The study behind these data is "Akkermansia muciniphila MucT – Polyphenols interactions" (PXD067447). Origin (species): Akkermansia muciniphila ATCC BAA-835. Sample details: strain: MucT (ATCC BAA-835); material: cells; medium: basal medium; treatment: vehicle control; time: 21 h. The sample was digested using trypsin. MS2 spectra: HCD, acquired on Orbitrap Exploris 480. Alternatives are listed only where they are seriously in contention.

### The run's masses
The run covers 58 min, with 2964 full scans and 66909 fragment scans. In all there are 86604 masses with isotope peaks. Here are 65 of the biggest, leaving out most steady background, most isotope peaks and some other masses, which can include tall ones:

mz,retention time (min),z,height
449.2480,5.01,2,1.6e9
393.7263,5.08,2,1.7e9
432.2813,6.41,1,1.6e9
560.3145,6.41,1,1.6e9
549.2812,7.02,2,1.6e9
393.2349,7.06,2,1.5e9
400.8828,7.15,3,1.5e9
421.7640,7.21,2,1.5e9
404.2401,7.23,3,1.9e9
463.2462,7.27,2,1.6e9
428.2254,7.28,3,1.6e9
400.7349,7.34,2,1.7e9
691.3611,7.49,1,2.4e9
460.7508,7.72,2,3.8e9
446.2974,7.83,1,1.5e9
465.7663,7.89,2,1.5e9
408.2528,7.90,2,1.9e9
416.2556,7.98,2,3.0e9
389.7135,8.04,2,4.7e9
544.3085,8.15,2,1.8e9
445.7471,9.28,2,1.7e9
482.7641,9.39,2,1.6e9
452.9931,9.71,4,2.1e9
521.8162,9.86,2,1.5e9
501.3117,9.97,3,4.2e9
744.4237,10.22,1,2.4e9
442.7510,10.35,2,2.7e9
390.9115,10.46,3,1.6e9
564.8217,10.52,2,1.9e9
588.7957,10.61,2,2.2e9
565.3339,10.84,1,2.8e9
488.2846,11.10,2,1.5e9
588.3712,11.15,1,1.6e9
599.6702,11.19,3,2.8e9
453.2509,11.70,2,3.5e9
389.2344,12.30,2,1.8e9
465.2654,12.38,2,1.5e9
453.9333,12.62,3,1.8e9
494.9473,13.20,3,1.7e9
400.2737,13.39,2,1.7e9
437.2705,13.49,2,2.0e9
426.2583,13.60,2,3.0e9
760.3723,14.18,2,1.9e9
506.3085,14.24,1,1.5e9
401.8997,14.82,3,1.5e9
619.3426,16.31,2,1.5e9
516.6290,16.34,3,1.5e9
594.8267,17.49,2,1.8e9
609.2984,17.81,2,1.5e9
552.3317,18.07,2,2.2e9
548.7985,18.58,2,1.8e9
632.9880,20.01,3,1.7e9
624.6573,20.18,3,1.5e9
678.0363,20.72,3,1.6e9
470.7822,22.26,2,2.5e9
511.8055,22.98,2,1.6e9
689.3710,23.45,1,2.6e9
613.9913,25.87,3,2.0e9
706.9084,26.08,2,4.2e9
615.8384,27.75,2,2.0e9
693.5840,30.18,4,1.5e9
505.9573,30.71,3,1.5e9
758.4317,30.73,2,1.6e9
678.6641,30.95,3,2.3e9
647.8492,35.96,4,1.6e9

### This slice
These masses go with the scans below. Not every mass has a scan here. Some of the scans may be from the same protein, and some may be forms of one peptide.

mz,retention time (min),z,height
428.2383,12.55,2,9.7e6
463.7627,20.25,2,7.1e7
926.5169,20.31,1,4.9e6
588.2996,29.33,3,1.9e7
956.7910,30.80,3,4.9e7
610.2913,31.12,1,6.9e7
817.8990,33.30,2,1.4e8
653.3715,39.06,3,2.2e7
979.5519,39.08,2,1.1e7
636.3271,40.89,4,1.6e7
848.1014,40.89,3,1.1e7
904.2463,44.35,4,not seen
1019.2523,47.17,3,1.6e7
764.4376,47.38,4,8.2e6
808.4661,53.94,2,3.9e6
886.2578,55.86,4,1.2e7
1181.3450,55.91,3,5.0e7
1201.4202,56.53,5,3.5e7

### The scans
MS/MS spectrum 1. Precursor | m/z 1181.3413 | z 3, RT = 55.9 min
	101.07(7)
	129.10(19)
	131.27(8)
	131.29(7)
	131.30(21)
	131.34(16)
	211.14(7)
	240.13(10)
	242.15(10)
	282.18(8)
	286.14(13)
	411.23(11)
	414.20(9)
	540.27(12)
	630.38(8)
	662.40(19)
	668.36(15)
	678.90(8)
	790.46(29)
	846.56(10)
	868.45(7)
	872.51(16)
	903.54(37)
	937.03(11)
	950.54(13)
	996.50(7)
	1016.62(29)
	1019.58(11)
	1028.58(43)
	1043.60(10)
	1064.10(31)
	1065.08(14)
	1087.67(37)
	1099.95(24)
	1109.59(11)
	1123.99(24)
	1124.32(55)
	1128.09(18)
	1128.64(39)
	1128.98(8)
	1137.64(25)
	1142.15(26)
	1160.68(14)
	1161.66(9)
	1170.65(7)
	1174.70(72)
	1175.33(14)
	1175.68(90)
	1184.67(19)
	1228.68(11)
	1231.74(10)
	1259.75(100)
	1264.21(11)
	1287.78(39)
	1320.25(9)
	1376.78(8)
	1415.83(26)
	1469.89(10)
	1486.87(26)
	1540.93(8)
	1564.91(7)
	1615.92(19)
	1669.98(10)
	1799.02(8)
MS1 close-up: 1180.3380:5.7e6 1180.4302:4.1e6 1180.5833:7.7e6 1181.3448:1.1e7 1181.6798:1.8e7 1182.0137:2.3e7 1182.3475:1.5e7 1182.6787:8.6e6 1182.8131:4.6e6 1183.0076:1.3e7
Peaks accounted for: y(5) at 662.40; y(6) +Q at 790.46; y(7) +L at 903.54; y(8) +L at 1016.62; y(9) +A at 1087.67; y(10) +S at 1174.70; y(11) +L at 1287.78; y(12) +Q at 1415.83; y(13) +A at 1486.87; y(14) +E at 1615.92; y(15)²⁺ +K at 872.51; y(16)²⁺ +E at 937.03; y(20)²⁺ at 1142.15; y(28)²⁺ at 1564.91; y(30)³⁺ +IQ at 1123.99; b(3) +GDI at 286.14; b(4) +Q at 414.20; b(9) at 950.54; b(11) +PL at 1160.68; b(12) +V at 1259.75; b(12)²⁺ at 630.38; b(13)²⁺ +P at 678.90; b(14) +L at 1469.89; b(15) +A at 1540.93; b(16) +E at 1669.98; b(17) +E at 1799.02; b(19)²⁺ +KE at 1028.58; b(20)²⁺ +A at 1064.10; b(22)²⁺ +QL at 1184.67; b(25)²⁺ +SAL at 1320.25; b(26)²⁺ +L at 1376.78; b(19)-H2O²⁺ at 1019.58; prec-H2O³⁺ at 1175.33; prec-NH3³⁺ at 1175.68; LP internal at 211.14; IQ internal at 242.15; PLA internal at 282.18; PLAE internal at 411.23; PLAEE internal at 540.27; PLAEEK internal at 668.36; imm(Q) at 101.07; y(30)³⁺ M+1 at 1124.32
What it could be:
#1 GDIQPGIRLPLVPLAEEKEAQLSALLQRFNIL (high)
Protein: 4-hydroxy-tetrahydrodipicolinate synthase (dapA, B2UMF2)

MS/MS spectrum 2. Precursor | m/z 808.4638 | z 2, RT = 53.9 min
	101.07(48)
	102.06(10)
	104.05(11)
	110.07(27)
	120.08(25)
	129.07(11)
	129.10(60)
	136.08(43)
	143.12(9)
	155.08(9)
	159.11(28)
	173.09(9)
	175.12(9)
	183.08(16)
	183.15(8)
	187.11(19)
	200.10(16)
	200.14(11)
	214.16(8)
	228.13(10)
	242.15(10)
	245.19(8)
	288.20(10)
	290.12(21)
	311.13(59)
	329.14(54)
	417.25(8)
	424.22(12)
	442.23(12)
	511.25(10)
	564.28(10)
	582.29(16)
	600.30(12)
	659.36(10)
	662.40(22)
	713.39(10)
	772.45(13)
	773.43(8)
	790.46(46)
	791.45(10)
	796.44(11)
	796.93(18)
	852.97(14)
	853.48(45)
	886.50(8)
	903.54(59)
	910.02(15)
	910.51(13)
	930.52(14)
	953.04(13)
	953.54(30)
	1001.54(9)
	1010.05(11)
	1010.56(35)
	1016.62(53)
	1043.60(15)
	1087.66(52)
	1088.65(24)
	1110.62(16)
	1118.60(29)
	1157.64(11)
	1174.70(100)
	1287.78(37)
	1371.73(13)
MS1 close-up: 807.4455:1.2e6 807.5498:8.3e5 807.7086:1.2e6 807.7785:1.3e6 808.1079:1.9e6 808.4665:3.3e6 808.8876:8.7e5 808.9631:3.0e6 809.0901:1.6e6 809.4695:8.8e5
Compared with scan 1, the neutral mass is about 1926.09 Da lighter. Shared peaks include scan 1's y(5), y(6), y(7), y(8), y(9), y(10) and y(11).
Peaks accounted for: y(2) +IL at 245.19; y(5) +RFN at 662.40; y(6) +Q at 790.46; y(7) +L at 903.54; y(8) +L at 1016.62; y(9) +A at 1087.66; y(10) +S at 1174.70; y(11) +L at 1287.78; b(3) +EAQ at 329.14; b(4) +L at 442.23; b(6) +SA at 600.30; b(7) +L at 713.39; b(10) +LQR at 1110.62; b(12) +FN at 1371.73; y(6)-NH3 at 773.43; y(7)-NH3 at 886.50; b(2)-H2O at 183.08; b(3)-H2O at 311.13; b(4)-H2O at 424.22; b(5)-H2O at 511.25; b(6)-H2O at 582.29; a(1) at 102.06; a(2) at 173.09; AQ internal at 200.10; NI-CO internal at 200.14; QL-CO internal at 214.16; NI internal at 228.13; QL internal at 242.15; imm(Q) at 101.07; imm(F) at 120.08
What it could be:
#1 EAQLSALLQRFNIL (high)
Protein: 4-hydroxy-tetrahydrodipicolinate synthase (dapA, B2UMF2)

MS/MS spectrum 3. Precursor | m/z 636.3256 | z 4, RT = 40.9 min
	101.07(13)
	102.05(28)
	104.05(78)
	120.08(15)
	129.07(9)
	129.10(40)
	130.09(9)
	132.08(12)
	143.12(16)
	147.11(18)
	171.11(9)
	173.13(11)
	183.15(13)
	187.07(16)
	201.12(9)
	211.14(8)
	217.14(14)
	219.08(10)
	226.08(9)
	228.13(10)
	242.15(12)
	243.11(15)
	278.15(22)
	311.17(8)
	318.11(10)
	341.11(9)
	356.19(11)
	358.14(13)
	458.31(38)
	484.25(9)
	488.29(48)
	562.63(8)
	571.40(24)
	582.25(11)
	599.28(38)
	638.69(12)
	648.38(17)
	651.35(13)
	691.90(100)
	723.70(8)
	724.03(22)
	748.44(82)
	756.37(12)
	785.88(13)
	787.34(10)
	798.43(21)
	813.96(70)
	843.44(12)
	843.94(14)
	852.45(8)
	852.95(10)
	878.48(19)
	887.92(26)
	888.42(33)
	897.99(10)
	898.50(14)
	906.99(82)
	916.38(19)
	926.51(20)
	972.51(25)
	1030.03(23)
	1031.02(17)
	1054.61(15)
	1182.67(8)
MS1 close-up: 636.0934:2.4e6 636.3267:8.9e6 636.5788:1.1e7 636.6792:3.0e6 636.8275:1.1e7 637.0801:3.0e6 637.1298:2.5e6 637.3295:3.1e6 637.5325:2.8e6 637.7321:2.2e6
Peaks accounted for: y(1) +K at 147.11; y(2) +M at 278.15; y(4) +PL at 488.29; y(5) +Y at 651.35; y(6) +F at 798.43; y(7) +K at 926.51; y(8) +K at 1054.61; y(9) +Q at 1182.67; y(10)²⁺ +L at 648.38; y(11)²⁺ +S at 691.90; y(12)²⁺ +L at 748.44; y(13)²⁺ +M at 813.96; y(14)²⁺ +E at 878.48; y(15)²⁺ +G at 906.99; y(16)²⁺ +M at 972.51; y(17)²⁺ +D at 1030.03; b(2) +AG at 129.07; b(3) +L at 242.15; b(4) +N at 356.19; b(5) +Q at 484.25; b(6) +D at 599.28; b(8) +MG at 787.34; b(9) +E at 916.38; y(1)-H2O at 129.10; y(1)-NH3 at 130.09; y(15)-H2O²⁺ at 897.99; b(6)-NH3 at 582.25; a(2) at 101.07; GL-CO internal at 143.12; GL internal at 171.11; LS-CO internal at 173.13; PL-CO internal at 183.15; GE internal at 187.07; LS internal at 201.12; PL internal at 211.14; LN internal at 228.13; NQ internal at 243.11; MGE internal at 318.11; imm(E) at 102.05; imm(M) at 104.05; imm(F) at 120.08
What it could be:
#1 AGLNQDMGEMLSLQKKFYPLMK (high)
Protein: 4-hydroxy-tetrahydrodipicolinate synthase (dapA, B2UMF2)

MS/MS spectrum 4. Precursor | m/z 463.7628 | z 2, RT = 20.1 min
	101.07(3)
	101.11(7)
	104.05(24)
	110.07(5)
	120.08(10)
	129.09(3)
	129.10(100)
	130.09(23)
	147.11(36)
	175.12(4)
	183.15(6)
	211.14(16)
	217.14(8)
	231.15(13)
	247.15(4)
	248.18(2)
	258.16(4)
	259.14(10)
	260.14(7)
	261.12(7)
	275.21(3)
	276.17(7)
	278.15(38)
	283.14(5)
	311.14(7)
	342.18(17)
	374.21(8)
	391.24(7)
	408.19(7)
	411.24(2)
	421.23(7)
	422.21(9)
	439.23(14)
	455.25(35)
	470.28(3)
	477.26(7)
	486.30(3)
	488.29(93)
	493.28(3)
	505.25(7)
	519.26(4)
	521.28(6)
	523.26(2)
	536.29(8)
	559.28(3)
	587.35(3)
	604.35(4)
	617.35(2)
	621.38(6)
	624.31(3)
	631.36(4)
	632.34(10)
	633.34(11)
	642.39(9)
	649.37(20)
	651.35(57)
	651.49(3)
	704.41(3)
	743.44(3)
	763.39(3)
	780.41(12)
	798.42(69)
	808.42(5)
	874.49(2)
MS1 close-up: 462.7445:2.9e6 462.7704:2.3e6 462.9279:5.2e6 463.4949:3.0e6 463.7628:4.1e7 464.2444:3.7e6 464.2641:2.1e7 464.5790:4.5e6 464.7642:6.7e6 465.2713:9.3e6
Relative to scan 3, this peptide measures about 1615.76 Da lighter. The peaks in common include scan 3's y(1), y(2), y(4), y(5) and y(6).
Peaks accounted for: y(1) +K at 147.11; y(2) +M at 278.15; y(3) +L at 391.24; y(4) +P at 488.29; y(5) +Y at 651.35; y(6) +F at 798.42; b(2) +KF at 276.17; b(3) +Y at 439.23; b(4) +P at 536.29; b(5) +L at 649.37; b(6) +M at 780.41; y(1)-H2O at 129.10; y(1)-NH3 at 130.09; y(2)-H2O at 260.14; y(2)-NH3 at 261.12; y(3)-NH3 at 374.21; y(4)-H2O at 470.28; b(2)-H2O at 258.16; b(2)-NH3 at 259.14; b(3)-H2O at 421.23; b(3)-NH3 at 422.21; b(4)-NH3 at 519.26; b(5)-H2O at 631.36; b(5)-NH3 at 632.34; b(6)-NH3 at 763.39; a(1) at 101.11; a(2) at 248.18; a(3) at 411.24; a(5) at 621.38; prec-NH3²⁺ at 455.25; PL-CO internal at 183.15; PL internal at 211.14; FY-CO internal at 283.14; FY internal at 311.14; PLM internal at 342.18; FYP internal at 408.19; FYPL internal at 521.28; imm(M) at 104.05; imm(F) at 120.08
What it could be:
#1 KFYPLMK (high)
Protein: 4-hydroxy-tetrahydrodipicolinate synthase (dapA, B2UMF2)

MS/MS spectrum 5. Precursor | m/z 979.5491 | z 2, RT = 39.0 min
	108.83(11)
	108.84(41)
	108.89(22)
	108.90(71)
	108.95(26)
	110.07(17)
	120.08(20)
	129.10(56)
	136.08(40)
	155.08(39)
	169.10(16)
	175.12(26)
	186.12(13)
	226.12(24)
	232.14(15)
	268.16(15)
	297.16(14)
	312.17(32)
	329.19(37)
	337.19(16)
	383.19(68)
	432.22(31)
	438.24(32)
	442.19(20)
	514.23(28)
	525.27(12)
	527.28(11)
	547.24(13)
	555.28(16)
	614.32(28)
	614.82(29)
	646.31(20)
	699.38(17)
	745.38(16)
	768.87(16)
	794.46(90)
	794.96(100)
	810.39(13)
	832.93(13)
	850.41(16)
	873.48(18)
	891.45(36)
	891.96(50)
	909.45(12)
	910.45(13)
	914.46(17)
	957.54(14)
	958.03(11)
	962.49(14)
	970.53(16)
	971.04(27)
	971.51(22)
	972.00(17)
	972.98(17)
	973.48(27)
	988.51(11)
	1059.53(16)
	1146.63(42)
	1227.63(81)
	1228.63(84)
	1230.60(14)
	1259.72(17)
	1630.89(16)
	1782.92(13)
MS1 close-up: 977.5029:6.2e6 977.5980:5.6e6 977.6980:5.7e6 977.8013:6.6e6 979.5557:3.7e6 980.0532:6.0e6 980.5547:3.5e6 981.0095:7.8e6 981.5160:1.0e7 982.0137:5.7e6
Peaks accounted for: y(1) +R at 175.12; y(2) +G at 232.14; y(3) +P at 329.19; y(10) at 1146.63; y(11) +L at 1259.72; y(14)²⁺ +ATR at 794.46; b(7) at 699.38; y(3)-NH3 at 312.17; b(6)-H2O at 525.27; prec-NH3²⁺ at 971.04; IPG internal at 268.16; imm(Y) at 136.08; y(14)²⁺ M+1 at 794.96
What it could be:
#1 AIADATRLPIMLYSIPGR (fairly high)
Protein: 4-hydroxy-tetrahydrodipicolinate synthase (dapA, B2UMF2)

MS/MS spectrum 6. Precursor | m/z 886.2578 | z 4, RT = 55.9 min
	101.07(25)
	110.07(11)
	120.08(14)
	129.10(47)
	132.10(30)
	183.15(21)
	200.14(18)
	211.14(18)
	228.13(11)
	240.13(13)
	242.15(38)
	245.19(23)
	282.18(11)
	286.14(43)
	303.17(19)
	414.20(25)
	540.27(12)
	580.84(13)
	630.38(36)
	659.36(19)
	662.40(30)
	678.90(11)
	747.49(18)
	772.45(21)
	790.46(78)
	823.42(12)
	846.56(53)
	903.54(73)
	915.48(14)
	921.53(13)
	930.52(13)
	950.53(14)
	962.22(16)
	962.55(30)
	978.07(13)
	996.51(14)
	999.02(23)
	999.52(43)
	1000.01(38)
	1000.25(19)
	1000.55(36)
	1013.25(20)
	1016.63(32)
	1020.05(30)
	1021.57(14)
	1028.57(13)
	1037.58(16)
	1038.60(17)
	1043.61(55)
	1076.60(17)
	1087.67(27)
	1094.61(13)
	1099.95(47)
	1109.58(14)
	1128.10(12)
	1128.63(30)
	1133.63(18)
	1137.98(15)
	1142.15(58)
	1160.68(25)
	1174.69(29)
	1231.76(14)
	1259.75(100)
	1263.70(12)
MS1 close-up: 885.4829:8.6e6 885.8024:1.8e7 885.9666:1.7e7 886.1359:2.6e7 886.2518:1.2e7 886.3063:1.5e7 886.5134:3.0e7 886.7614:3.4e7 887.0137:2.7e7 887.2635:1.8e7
The same neutral mass as scan 1, in a different charge state and at about the same time. The peaks in common include scan 1's b(19)²⁺, y(5), y(6), y(7), y(8), y(9), y(10) and y(20)²⁺.
Peaks accounted for: y(1) +L at 132.10; y(2) +I at 245.19; y(5) +RFN at 662.40; y(6) +Q at 790.46; y(7) +L at 903.54; y(8) +L at 1016.63; y(9) +A at 1087.67; y(10) +S at 1174.69; y(20)²⁺ at 1142.15; y(28)³⁺ at 1043.61; b(3) +GDI at 286.14; b(4) +Q at 414.20; b(11) at 1160.68; b(11)²⁺ at 580.84; b(12) +V at 1259.75; b(12)²⁺ at 630.38; b(13)²⁺ +P at 678.90; b(19)²⁺ at 1028.57; b(24)²⁺ at 1263.70; b(30)³⁺ at 1099.95; y(20)-NH3²⁺ at 1133.63; a(12) at 1231.76; LP-CO internal at 183.15; NI-CO internal at 200.14; LP internal at 211.14; NI internal at 228.13; IQ internal at 242.15; PLA internal at 282.18; PLAEE internal at 540.27; imm(Q) at 101.07; imm(F) at 120.08
What it could be:
#1 GDIQPGIRLPLVPLAEEKEAQLSALLQRFNIL (fairly high)
Protein: 4-hydroxy-tetrahydrodipicolinate synthase (dapA, B2UMF2)

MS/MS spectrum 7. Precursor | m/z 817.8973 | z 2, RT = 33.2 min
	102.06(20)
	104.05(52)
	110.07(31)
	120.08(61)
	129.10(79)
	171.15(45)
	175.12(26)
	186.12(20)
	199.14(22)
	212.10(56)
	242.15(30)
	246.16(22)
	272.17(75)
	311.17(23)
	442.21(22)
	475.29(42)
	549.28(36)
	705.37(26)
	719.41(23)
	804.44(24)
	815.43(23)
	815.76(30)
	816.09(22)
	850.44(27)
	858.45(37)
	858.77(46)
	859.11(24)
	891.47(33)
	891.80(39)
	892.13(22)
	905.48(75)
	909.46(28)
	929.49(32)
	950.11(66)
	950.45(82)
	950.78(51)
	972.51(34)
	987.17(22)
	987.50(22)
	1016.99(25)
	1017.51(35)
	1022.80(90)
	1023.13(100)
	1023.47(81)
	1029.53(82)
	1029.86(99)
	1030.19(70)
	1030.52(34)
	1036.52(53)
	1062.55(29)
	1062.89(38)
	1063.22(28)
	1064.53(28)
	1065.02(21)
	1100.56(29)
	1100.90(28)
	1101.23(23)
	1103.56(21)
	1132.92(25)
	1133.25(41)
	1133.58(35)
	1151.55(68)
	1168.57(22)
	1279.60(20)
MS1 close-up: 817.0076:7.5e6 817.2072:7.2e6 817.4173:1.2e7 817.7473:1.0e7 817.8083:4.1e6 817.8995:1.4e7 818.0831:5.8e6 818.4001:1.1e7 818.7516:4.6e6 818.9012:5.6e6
Peaks accounted for: y(4) at 475.29; y(6) +ML at 719.41; y(8) +GE at 905.48; y(9) +M at 1036.52; y(10) +D at 1151.55; y(11) +Q at 1279.60; b(3) +AGL at 242.15; y(1)-H2O at 129.10; imm(E) at 102.06; imm(M) at 104.05
What it could be:
#1 AGLNQDMGEMLSLQK (fairly high)
Protein: 4-hydroxy-tetrahydrodipicolinate synthase (dapA, B2UMF2)

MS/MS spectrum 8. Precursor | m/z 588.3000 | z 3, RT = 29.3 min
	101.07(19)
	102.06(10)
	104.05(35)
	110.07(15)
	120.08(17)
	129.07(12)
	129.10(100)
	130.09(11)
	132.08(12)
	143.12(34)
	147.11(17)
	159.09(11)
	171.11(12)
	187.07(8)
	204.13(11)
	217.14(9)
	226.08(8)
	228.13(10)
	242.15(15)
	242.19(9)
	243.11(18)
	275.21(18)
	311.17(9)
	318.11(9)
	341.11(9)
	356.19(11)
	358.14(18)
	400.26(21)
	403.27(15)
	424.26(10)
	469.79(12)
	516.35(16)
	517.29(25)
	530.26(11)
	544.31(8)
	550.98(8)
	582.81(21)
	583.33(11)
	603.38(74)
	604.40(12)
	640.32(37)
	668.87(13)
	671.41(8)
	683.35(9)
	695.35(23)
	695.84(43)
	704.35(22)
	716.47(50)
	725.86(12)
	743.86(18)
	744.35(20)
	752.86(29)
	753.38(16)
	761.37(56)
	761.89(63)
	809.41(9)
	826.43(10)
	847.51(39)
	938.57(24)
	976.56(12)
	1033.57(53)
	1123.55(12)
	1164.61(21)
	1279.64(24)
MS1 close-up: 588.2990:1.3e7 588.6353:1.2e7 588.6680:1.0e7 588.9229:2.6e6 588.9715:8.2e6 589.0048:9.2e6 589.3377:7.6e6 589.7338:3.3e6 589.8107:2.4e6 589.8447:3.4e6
Against scan 7, this peptide measures about 128.10 Da heavier. Recurring here: scan 7's b(3). Shifted by that mass: scan 7's y(4) to 603.38 (y(5) here), y(6) to 847.51 (y(7) here), y(8) to 1033.57 (y(9) here), y(9) to 1164.61 (y(10) here), y(10) to 1279.64 (y(11) here).
Peaks accounted for: y(1) +K at 147.11; y(2) +K at 275.21; y(3) +Q at 403.27; y(4) +L at 516.35; y(5) +S at 603.38; y(6) +L at 716.47; y(7) +M at 847.51; y(7)²⁺ at 424.26; y(8) +E at 976.56; y(9) +G at 1033.57; y(9)²⁺ at 517.29; y(10) +M at 1164.61; y(10)²⁺ at 582.81; y(11) +D at 1279.64; y(11)²⁺ at 640.32; y(12)²⁺ +Q at 704.35; y(13)²⁺ +N at 761.37; b(2) +AG at 129.07; b(3) +L at 242.15; b(4) +N at 356.19; y(1)-H2O at 129.10; y(1)-NH3 at 130.09; y(12)-H2O²⁺ at 695.35; y(12)-NH3²⁺ at 695.84; y(13)-NH3²⁺ at 752.86; a(2) at 101.07; GL-CO internal at 143.12; GL internal at 171.11; GE internal at 187.07; LN internal at 228.13; NQ internal at 243.11; MGE internal at 318.11; NQD internal at 358.14; imm(E) at 102.06; imm(M) at 104.05
What it could be:
#1 AGLNQDMGEMLSLQKK (high)
Protein: 4-hydroxy-tetrahydrodipicolinate synthase (dapA, B2UMF2)
Probably co-isolated: LKWFNHPGLTGLPVGK, charge 3, m/z 588.67; its peaks: y(2) at 204.13; b(2) at 242.19; y(4) at 400.26; y(7) at 671.41; b(6) at 826.43; y(10) at 938.57

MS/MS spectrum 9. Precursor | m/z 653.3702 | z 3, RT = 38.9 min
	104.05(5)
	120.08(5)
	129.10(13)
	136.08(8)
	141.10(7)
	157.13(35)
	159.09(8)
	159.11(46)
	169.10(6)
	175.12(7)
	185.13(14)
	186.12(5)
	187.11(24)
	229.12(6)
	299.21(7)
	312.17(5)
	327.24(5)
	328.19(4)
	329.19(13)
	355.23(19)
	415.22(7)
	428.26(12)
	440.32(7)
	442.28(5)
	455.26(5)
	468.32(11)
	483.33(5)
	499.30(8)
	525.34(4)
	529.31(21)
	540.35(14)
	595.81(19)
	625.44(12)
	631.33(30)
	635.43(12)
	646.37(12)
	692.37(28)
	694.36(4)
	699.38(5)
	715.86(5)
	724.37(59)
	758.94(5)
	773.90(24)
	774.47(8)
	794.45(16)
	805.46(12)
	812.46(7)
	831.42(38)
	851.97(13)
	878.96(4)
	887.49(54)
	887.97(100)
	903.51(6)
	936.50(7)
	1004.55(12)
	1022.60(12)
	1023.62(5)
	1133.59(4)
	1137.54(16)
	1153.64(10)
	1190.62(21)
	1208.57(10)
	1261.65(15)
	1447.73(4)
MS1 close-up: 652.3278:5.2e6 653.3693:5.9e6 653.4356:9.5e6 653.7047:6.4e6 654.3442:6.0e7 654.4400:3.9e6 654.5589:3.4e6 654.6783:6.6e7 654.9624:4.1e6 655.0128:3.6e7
Same neutral mass as scan 5, in a different charge state and at about the same time. The peaks in common include scan 5's b(7), y(1), y(3) and y(14)²⁺.
Peaks accounted for: y(1) +R at 175.12; y(3) +PG at 329.19; y(4) +I at 442.28; y(5) +S at 529.31; y(6) +Y at 692.37; y(7) +L at 805.46; y(8) +M at 936.50; y(13)²⁺ at 758.94; y(14)²⁺ +A at 794.45; y(15)²⁺ +D at 851.97; y(16)²⁺ +A at 887.49; b(2) +AI at 185.13; b(7) at 699.38; b(8) +L at 812.46; b(9)²⁺ +P at 455.26; b(10) +I at 1022.60; b(11) +M at 1153.64; y(3)-NH3 at 312.17; a(2) at 157.13; imm(M) at 104.05; imm(Y) at 136.08
What it could be:
#1 AIADATRLPIMLYSIPGR (high)
Protein: 4-hydroxy-tetrahydrodipicolinate synthase (dapA, B2UMF2)
Probably co-isolated: SVLDVWAGETEKFAPGVR, charge 3, m/z 654.34; its peaks: b(2) at 187.11; b(4) at 415.22; y(4) at 428.26; y(5) at 499.30; y(6) at 646.37; y(7) at 774.47; y(8) at 903.51; y(9) at 1004.55; y(10) at 1133.59; y(11) at 1190.62; y(12) at 1261.65; y(13) at 1447.73

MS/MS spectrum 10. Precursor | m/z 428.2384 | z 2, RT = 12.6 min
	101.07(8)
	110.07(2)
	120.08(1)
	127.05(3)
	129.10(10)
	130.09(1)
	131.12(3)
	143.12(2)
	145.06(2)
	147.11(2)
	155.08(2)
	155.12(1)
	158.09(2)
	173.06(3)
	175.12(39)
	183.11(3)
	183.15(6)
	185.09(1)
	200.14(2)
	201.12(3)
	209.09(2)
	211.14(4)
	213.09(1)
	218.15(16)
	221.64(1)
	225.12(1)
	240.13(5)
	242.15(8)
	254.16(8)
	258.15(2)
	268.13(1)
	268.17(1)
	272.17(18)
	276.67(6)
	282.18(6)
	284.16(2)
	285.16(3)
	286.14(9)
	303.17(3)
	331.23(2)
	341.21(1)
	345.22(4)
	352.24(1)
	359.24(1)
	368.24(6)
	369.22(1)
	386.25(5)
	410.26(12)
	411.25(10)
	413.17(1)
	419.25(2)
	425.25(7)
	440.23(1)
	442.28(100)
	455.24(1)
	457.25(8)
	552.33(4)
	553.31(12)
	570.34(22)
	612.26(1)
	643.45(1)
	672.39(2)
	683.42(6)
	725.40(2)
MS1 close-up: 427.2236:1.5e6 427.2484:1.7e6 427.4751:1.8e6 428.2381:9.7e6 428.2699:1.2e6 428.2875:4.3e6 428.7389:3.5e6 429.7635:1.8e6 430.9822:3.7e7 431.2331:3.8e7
Peaks accounted for: y(1) +R at 175.12; y(3) +GI at 345.22; y(4) +P at 442.28; y(4)²⁺ at 221.64; y(5) +Q at 570.34; y(6) +I at 683.42; b(2) +GD at 173.06; b(3) +I at 286.14; y(1)-NH3 at 158.09; y(4)-NH3 at 425.25; y(5)-NH3 at 553.31; b(3)-H2O at 268.13; a(2) at 145.06; a(3) at 258.15; PG internal at 155.08; IQ internal at 242.15; PGI internal at 268.17; imm(Q) at 101.07
What it could be:
#1 GDIQPGIR (high)
Protein: 4-hydroxy-tetrahydrodipicolinate synthase (dapA, B2UMF2)

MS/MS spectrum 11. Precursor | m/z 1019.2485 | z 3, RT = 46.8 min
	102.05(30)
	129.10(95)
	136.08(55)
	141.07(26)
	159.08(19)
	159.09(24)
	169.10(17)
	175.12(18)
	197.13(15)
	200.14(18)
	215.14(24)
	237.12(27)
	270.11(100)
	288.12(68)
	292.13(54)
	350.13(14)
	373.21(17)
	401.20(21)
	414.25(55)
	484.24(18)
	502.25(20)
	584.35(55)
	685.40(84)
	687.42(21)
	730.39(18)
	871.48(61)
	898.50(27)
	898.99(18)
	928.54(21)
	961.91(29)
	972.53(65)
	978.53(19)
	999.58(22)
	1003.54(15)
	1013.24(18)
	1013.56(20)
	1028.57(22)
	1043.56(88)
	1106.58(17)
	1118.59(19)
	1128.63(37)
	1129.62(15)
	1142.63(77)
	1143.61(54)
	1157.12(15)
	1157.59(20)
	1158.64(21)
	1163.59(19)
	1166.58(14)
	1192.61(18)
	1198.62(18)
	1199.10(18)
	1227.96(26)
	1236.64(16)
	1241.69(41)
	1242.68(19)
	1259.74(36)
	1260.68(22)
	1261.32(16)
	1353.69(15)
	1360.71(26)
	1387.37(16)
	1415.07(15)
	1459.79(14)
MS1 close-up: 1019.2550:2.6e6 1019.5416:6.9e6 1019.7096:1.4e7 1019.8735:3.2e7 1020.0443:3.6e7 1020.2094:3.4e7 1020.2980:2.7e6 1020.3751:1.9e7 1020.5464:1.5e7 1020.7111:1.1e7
Peaks accounted for: y(1) +R at 175.12; y(6) at 687.42; y(9) +AQL at 999.58; y(10) +E at 1128.63; y(16)²⁺ at 898.50; b(12) at 1259.74; b(19)²⁺ at 1028.57; prec-NH3³⁺ at 1013.24; imm(E) at 102.05
What it could be:
#1 GDIQPGIRLPLVPLAEEKEAQLSALLQR isolated at M+1 (low)
Protein: 4-hydroxy-tetrahydrodipicolinate synthase (dapA, B2UMF2), if the peptide is right

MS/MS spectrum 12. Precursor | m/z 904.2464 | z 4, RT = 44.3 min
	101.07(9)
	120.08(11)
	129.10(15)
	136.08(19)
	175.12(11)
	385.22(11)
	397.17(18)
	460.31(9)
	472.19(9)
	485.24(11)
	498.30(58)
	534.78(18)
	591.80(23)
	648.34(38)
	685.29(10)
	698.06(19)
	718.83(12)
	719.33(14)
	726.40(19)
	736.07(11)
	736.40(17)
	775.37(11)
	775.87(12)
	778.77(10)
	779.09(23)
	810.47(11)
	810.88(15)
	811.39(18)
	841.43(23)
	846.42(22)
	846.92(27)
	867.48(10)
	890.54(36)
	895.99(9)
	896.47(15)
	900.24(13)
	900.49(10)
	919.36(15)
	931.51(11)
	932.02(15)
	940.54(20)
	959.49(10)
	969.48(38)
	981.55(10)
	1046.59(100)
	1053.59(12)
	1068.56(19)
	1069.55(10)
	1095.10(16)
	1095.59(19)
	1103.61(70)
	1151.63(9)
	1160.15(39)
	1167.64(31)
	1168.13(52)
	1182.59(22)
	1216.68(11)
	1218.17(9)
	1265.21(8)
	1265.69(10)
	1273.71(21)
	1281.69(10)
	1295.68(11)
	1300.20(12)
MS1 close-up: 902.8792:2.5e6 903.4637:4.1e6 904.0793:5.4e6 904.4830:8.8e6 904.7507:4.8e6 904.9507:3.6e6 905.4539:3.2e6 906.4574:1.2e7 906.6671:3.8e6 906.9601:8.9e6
Peaks accounted for: y(1) +R at 175.12; b(10) at 1182.59; b(10)²⁺ at 591.80; b(11) +L at 1295.68; b(11)²⁺ at 648.34; imm(Q) at 101.07; imm(F) at 120.08; imm(Y) at 136.08
What it could be:
#1 FYPLMKGLMTLDSNPVPIKAALAMRGDIQPGIR (low)
Protein: 4-hydroxy-tetrahydrodipicolinate synthase (dapA, B2UMF2), if the peptide is right

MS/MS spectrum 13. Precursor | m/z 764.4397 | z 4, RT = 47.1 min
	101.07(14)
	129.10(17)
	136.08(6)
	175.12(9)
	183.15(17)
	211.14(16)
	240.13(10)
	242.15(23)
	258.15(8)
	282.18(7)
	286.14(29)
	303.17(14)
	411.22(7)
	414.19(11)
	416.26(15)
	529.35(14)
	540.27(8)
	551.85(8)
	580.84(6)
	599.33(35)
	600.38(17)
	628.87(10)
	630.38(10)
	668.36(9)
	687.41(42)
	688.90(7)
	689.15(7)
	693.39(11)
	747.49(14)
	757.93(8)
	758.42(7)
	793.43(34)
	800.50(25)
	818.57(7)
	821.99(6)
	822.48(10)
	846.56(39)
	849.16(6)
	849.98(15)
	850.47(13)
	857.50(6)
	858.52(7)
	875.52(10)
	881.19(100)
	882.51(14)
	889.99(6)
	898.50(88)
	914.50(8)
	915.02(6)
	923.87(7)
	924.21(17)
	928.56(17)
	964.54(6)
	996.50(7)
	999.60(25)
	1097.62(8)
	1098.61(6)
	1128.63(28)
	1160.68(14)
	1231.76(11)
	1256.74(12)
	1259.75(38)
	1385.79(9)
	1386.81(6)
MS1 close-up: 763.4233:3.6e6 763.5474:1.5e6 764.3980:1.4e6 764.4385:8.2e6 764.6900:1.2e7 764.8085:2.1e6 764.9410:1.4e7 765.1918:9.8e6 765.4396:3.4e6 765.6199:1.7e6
Compared with scan 1, this peptide measures about 487.27 Da lighter. Shared peaks include that scan's b(3), b(4), b(11), b(12) and b(12)²⁺. Moved by the same mass: that scan's y(7) to 416.26 (y(3) here), y(8) to 529.35 (y(4) here), y(9) to 600.38 (y(5) here), y(10) to 687.41 (y(6) here), y(11) to 800.50 (y(7) here).
Peaks accounted for: y(1) +R at 175.12; y(3) +LQ at 416.26; y(4) +L at 529.35; y(5) +A at 600.38; y(6) +S at 687.41; y(7) +L at 800.50; y(8) +Q at 928.56; y(9) +A at 999.60; y(10) +E at 1128.63; y(11) +K at 1256.74; y(11)²⁺ at 628.87; y(12) +E at 1385.79; y(12)²⁺ at 693.39; y(14)²⁺ +AE at 793.43; y(15)²⁺ +L at 849.98; y(16)²⁺ +P at 898.50; y(16)³⁺ at 599.33; y(24)³⁺ at 881.19; y(25)³⁺ +Q at 923.87; b(3) +GDI at 286.14; b(4) +Q at 414.19; b(11) at 1160.68; b(11)²⁺ at 580.84; b(12) +V at 1259.75; b(12)²⁺ at 630.38; y(16)-NH3²⁺ at 889.99; a(3) at 258.15; a(12) at 1231.76; LP-CO internal at 183.15; LP internal at 211.14; IQ internal at 242.15; PLA internal at 282.18; PLAE internal at 411.22; PLAEE internal at 540.27; PLAEEK internal at 668.36; imm(Q) at 101.07; y(25)³⁺ M+1 at 924.21
What it could be:
#1 GDIQPGIRLPLVPLAEEKEAQLSALLQR (high)
Protein: 4-hydroxy-tetrahydrodipicolinate synthase (dapA, B2UMF2)

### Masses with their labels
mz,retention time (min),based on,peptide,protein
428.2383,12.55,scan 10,GDIQPGIR,dapA
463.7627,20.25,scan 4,KFYPLMK,dapA
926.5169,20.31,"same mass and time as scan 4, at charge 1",KFYPLMK,dapA
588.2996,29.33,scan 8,AGLNQDMGEMLSLQKK,dapA
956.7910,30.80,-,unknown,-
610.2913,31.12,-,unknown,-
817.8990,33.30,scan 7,AGLNQDMGEMLSLQK,dapA
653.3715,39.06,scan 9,AIADATRLPIMLYSIPGR,dapA
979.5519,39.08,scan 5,AIADATRLPIMLYSIPGR,dapA
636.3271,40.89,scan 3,AGLNQDMGEMLSLQKKFYPLMK,dapA
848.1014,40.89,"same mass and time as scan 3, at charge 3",AGLNQDMGEMLSLQKKFYPLMK,dapA
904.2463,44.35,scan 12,FYPLMKGLMTLDSNPVPIKAALAMRGDIQPGIR (uncertain),"dapA, if the peptide is right"
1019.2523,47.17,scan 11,GDIQPGIRLPLVPLAEEKEAQLSALLQR isolated at M+1 (uncertain),"dapA, if the peptide is right"
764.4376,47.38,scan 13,GDIQPGIRLPLVPLAEEKEAQLSALLQR,dapA
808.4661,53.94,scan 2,EAQLSALLQRFNIL,dapA
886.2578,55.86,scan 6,GDIQPGIRLPLVPLAEEKEAQLSALLQRFNIL,dapA
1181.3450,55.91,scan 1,GDIQPGIRLPLVPLAEEKEAQLSALLQRFNIL,dapA
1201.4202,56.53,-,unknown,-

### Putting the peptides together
- Scans 1, 2, 3, 4, 5, 6, 7, 8, 9, 10 and 13: 9 peptides of 4-hydroxy-tetrahydrodipicolinate synthase (dapA, B2UMF2). These scans cover residues 121-138, 221-242 and 262-293 of its 293 residues. Scans 11 and 12 may belong here too.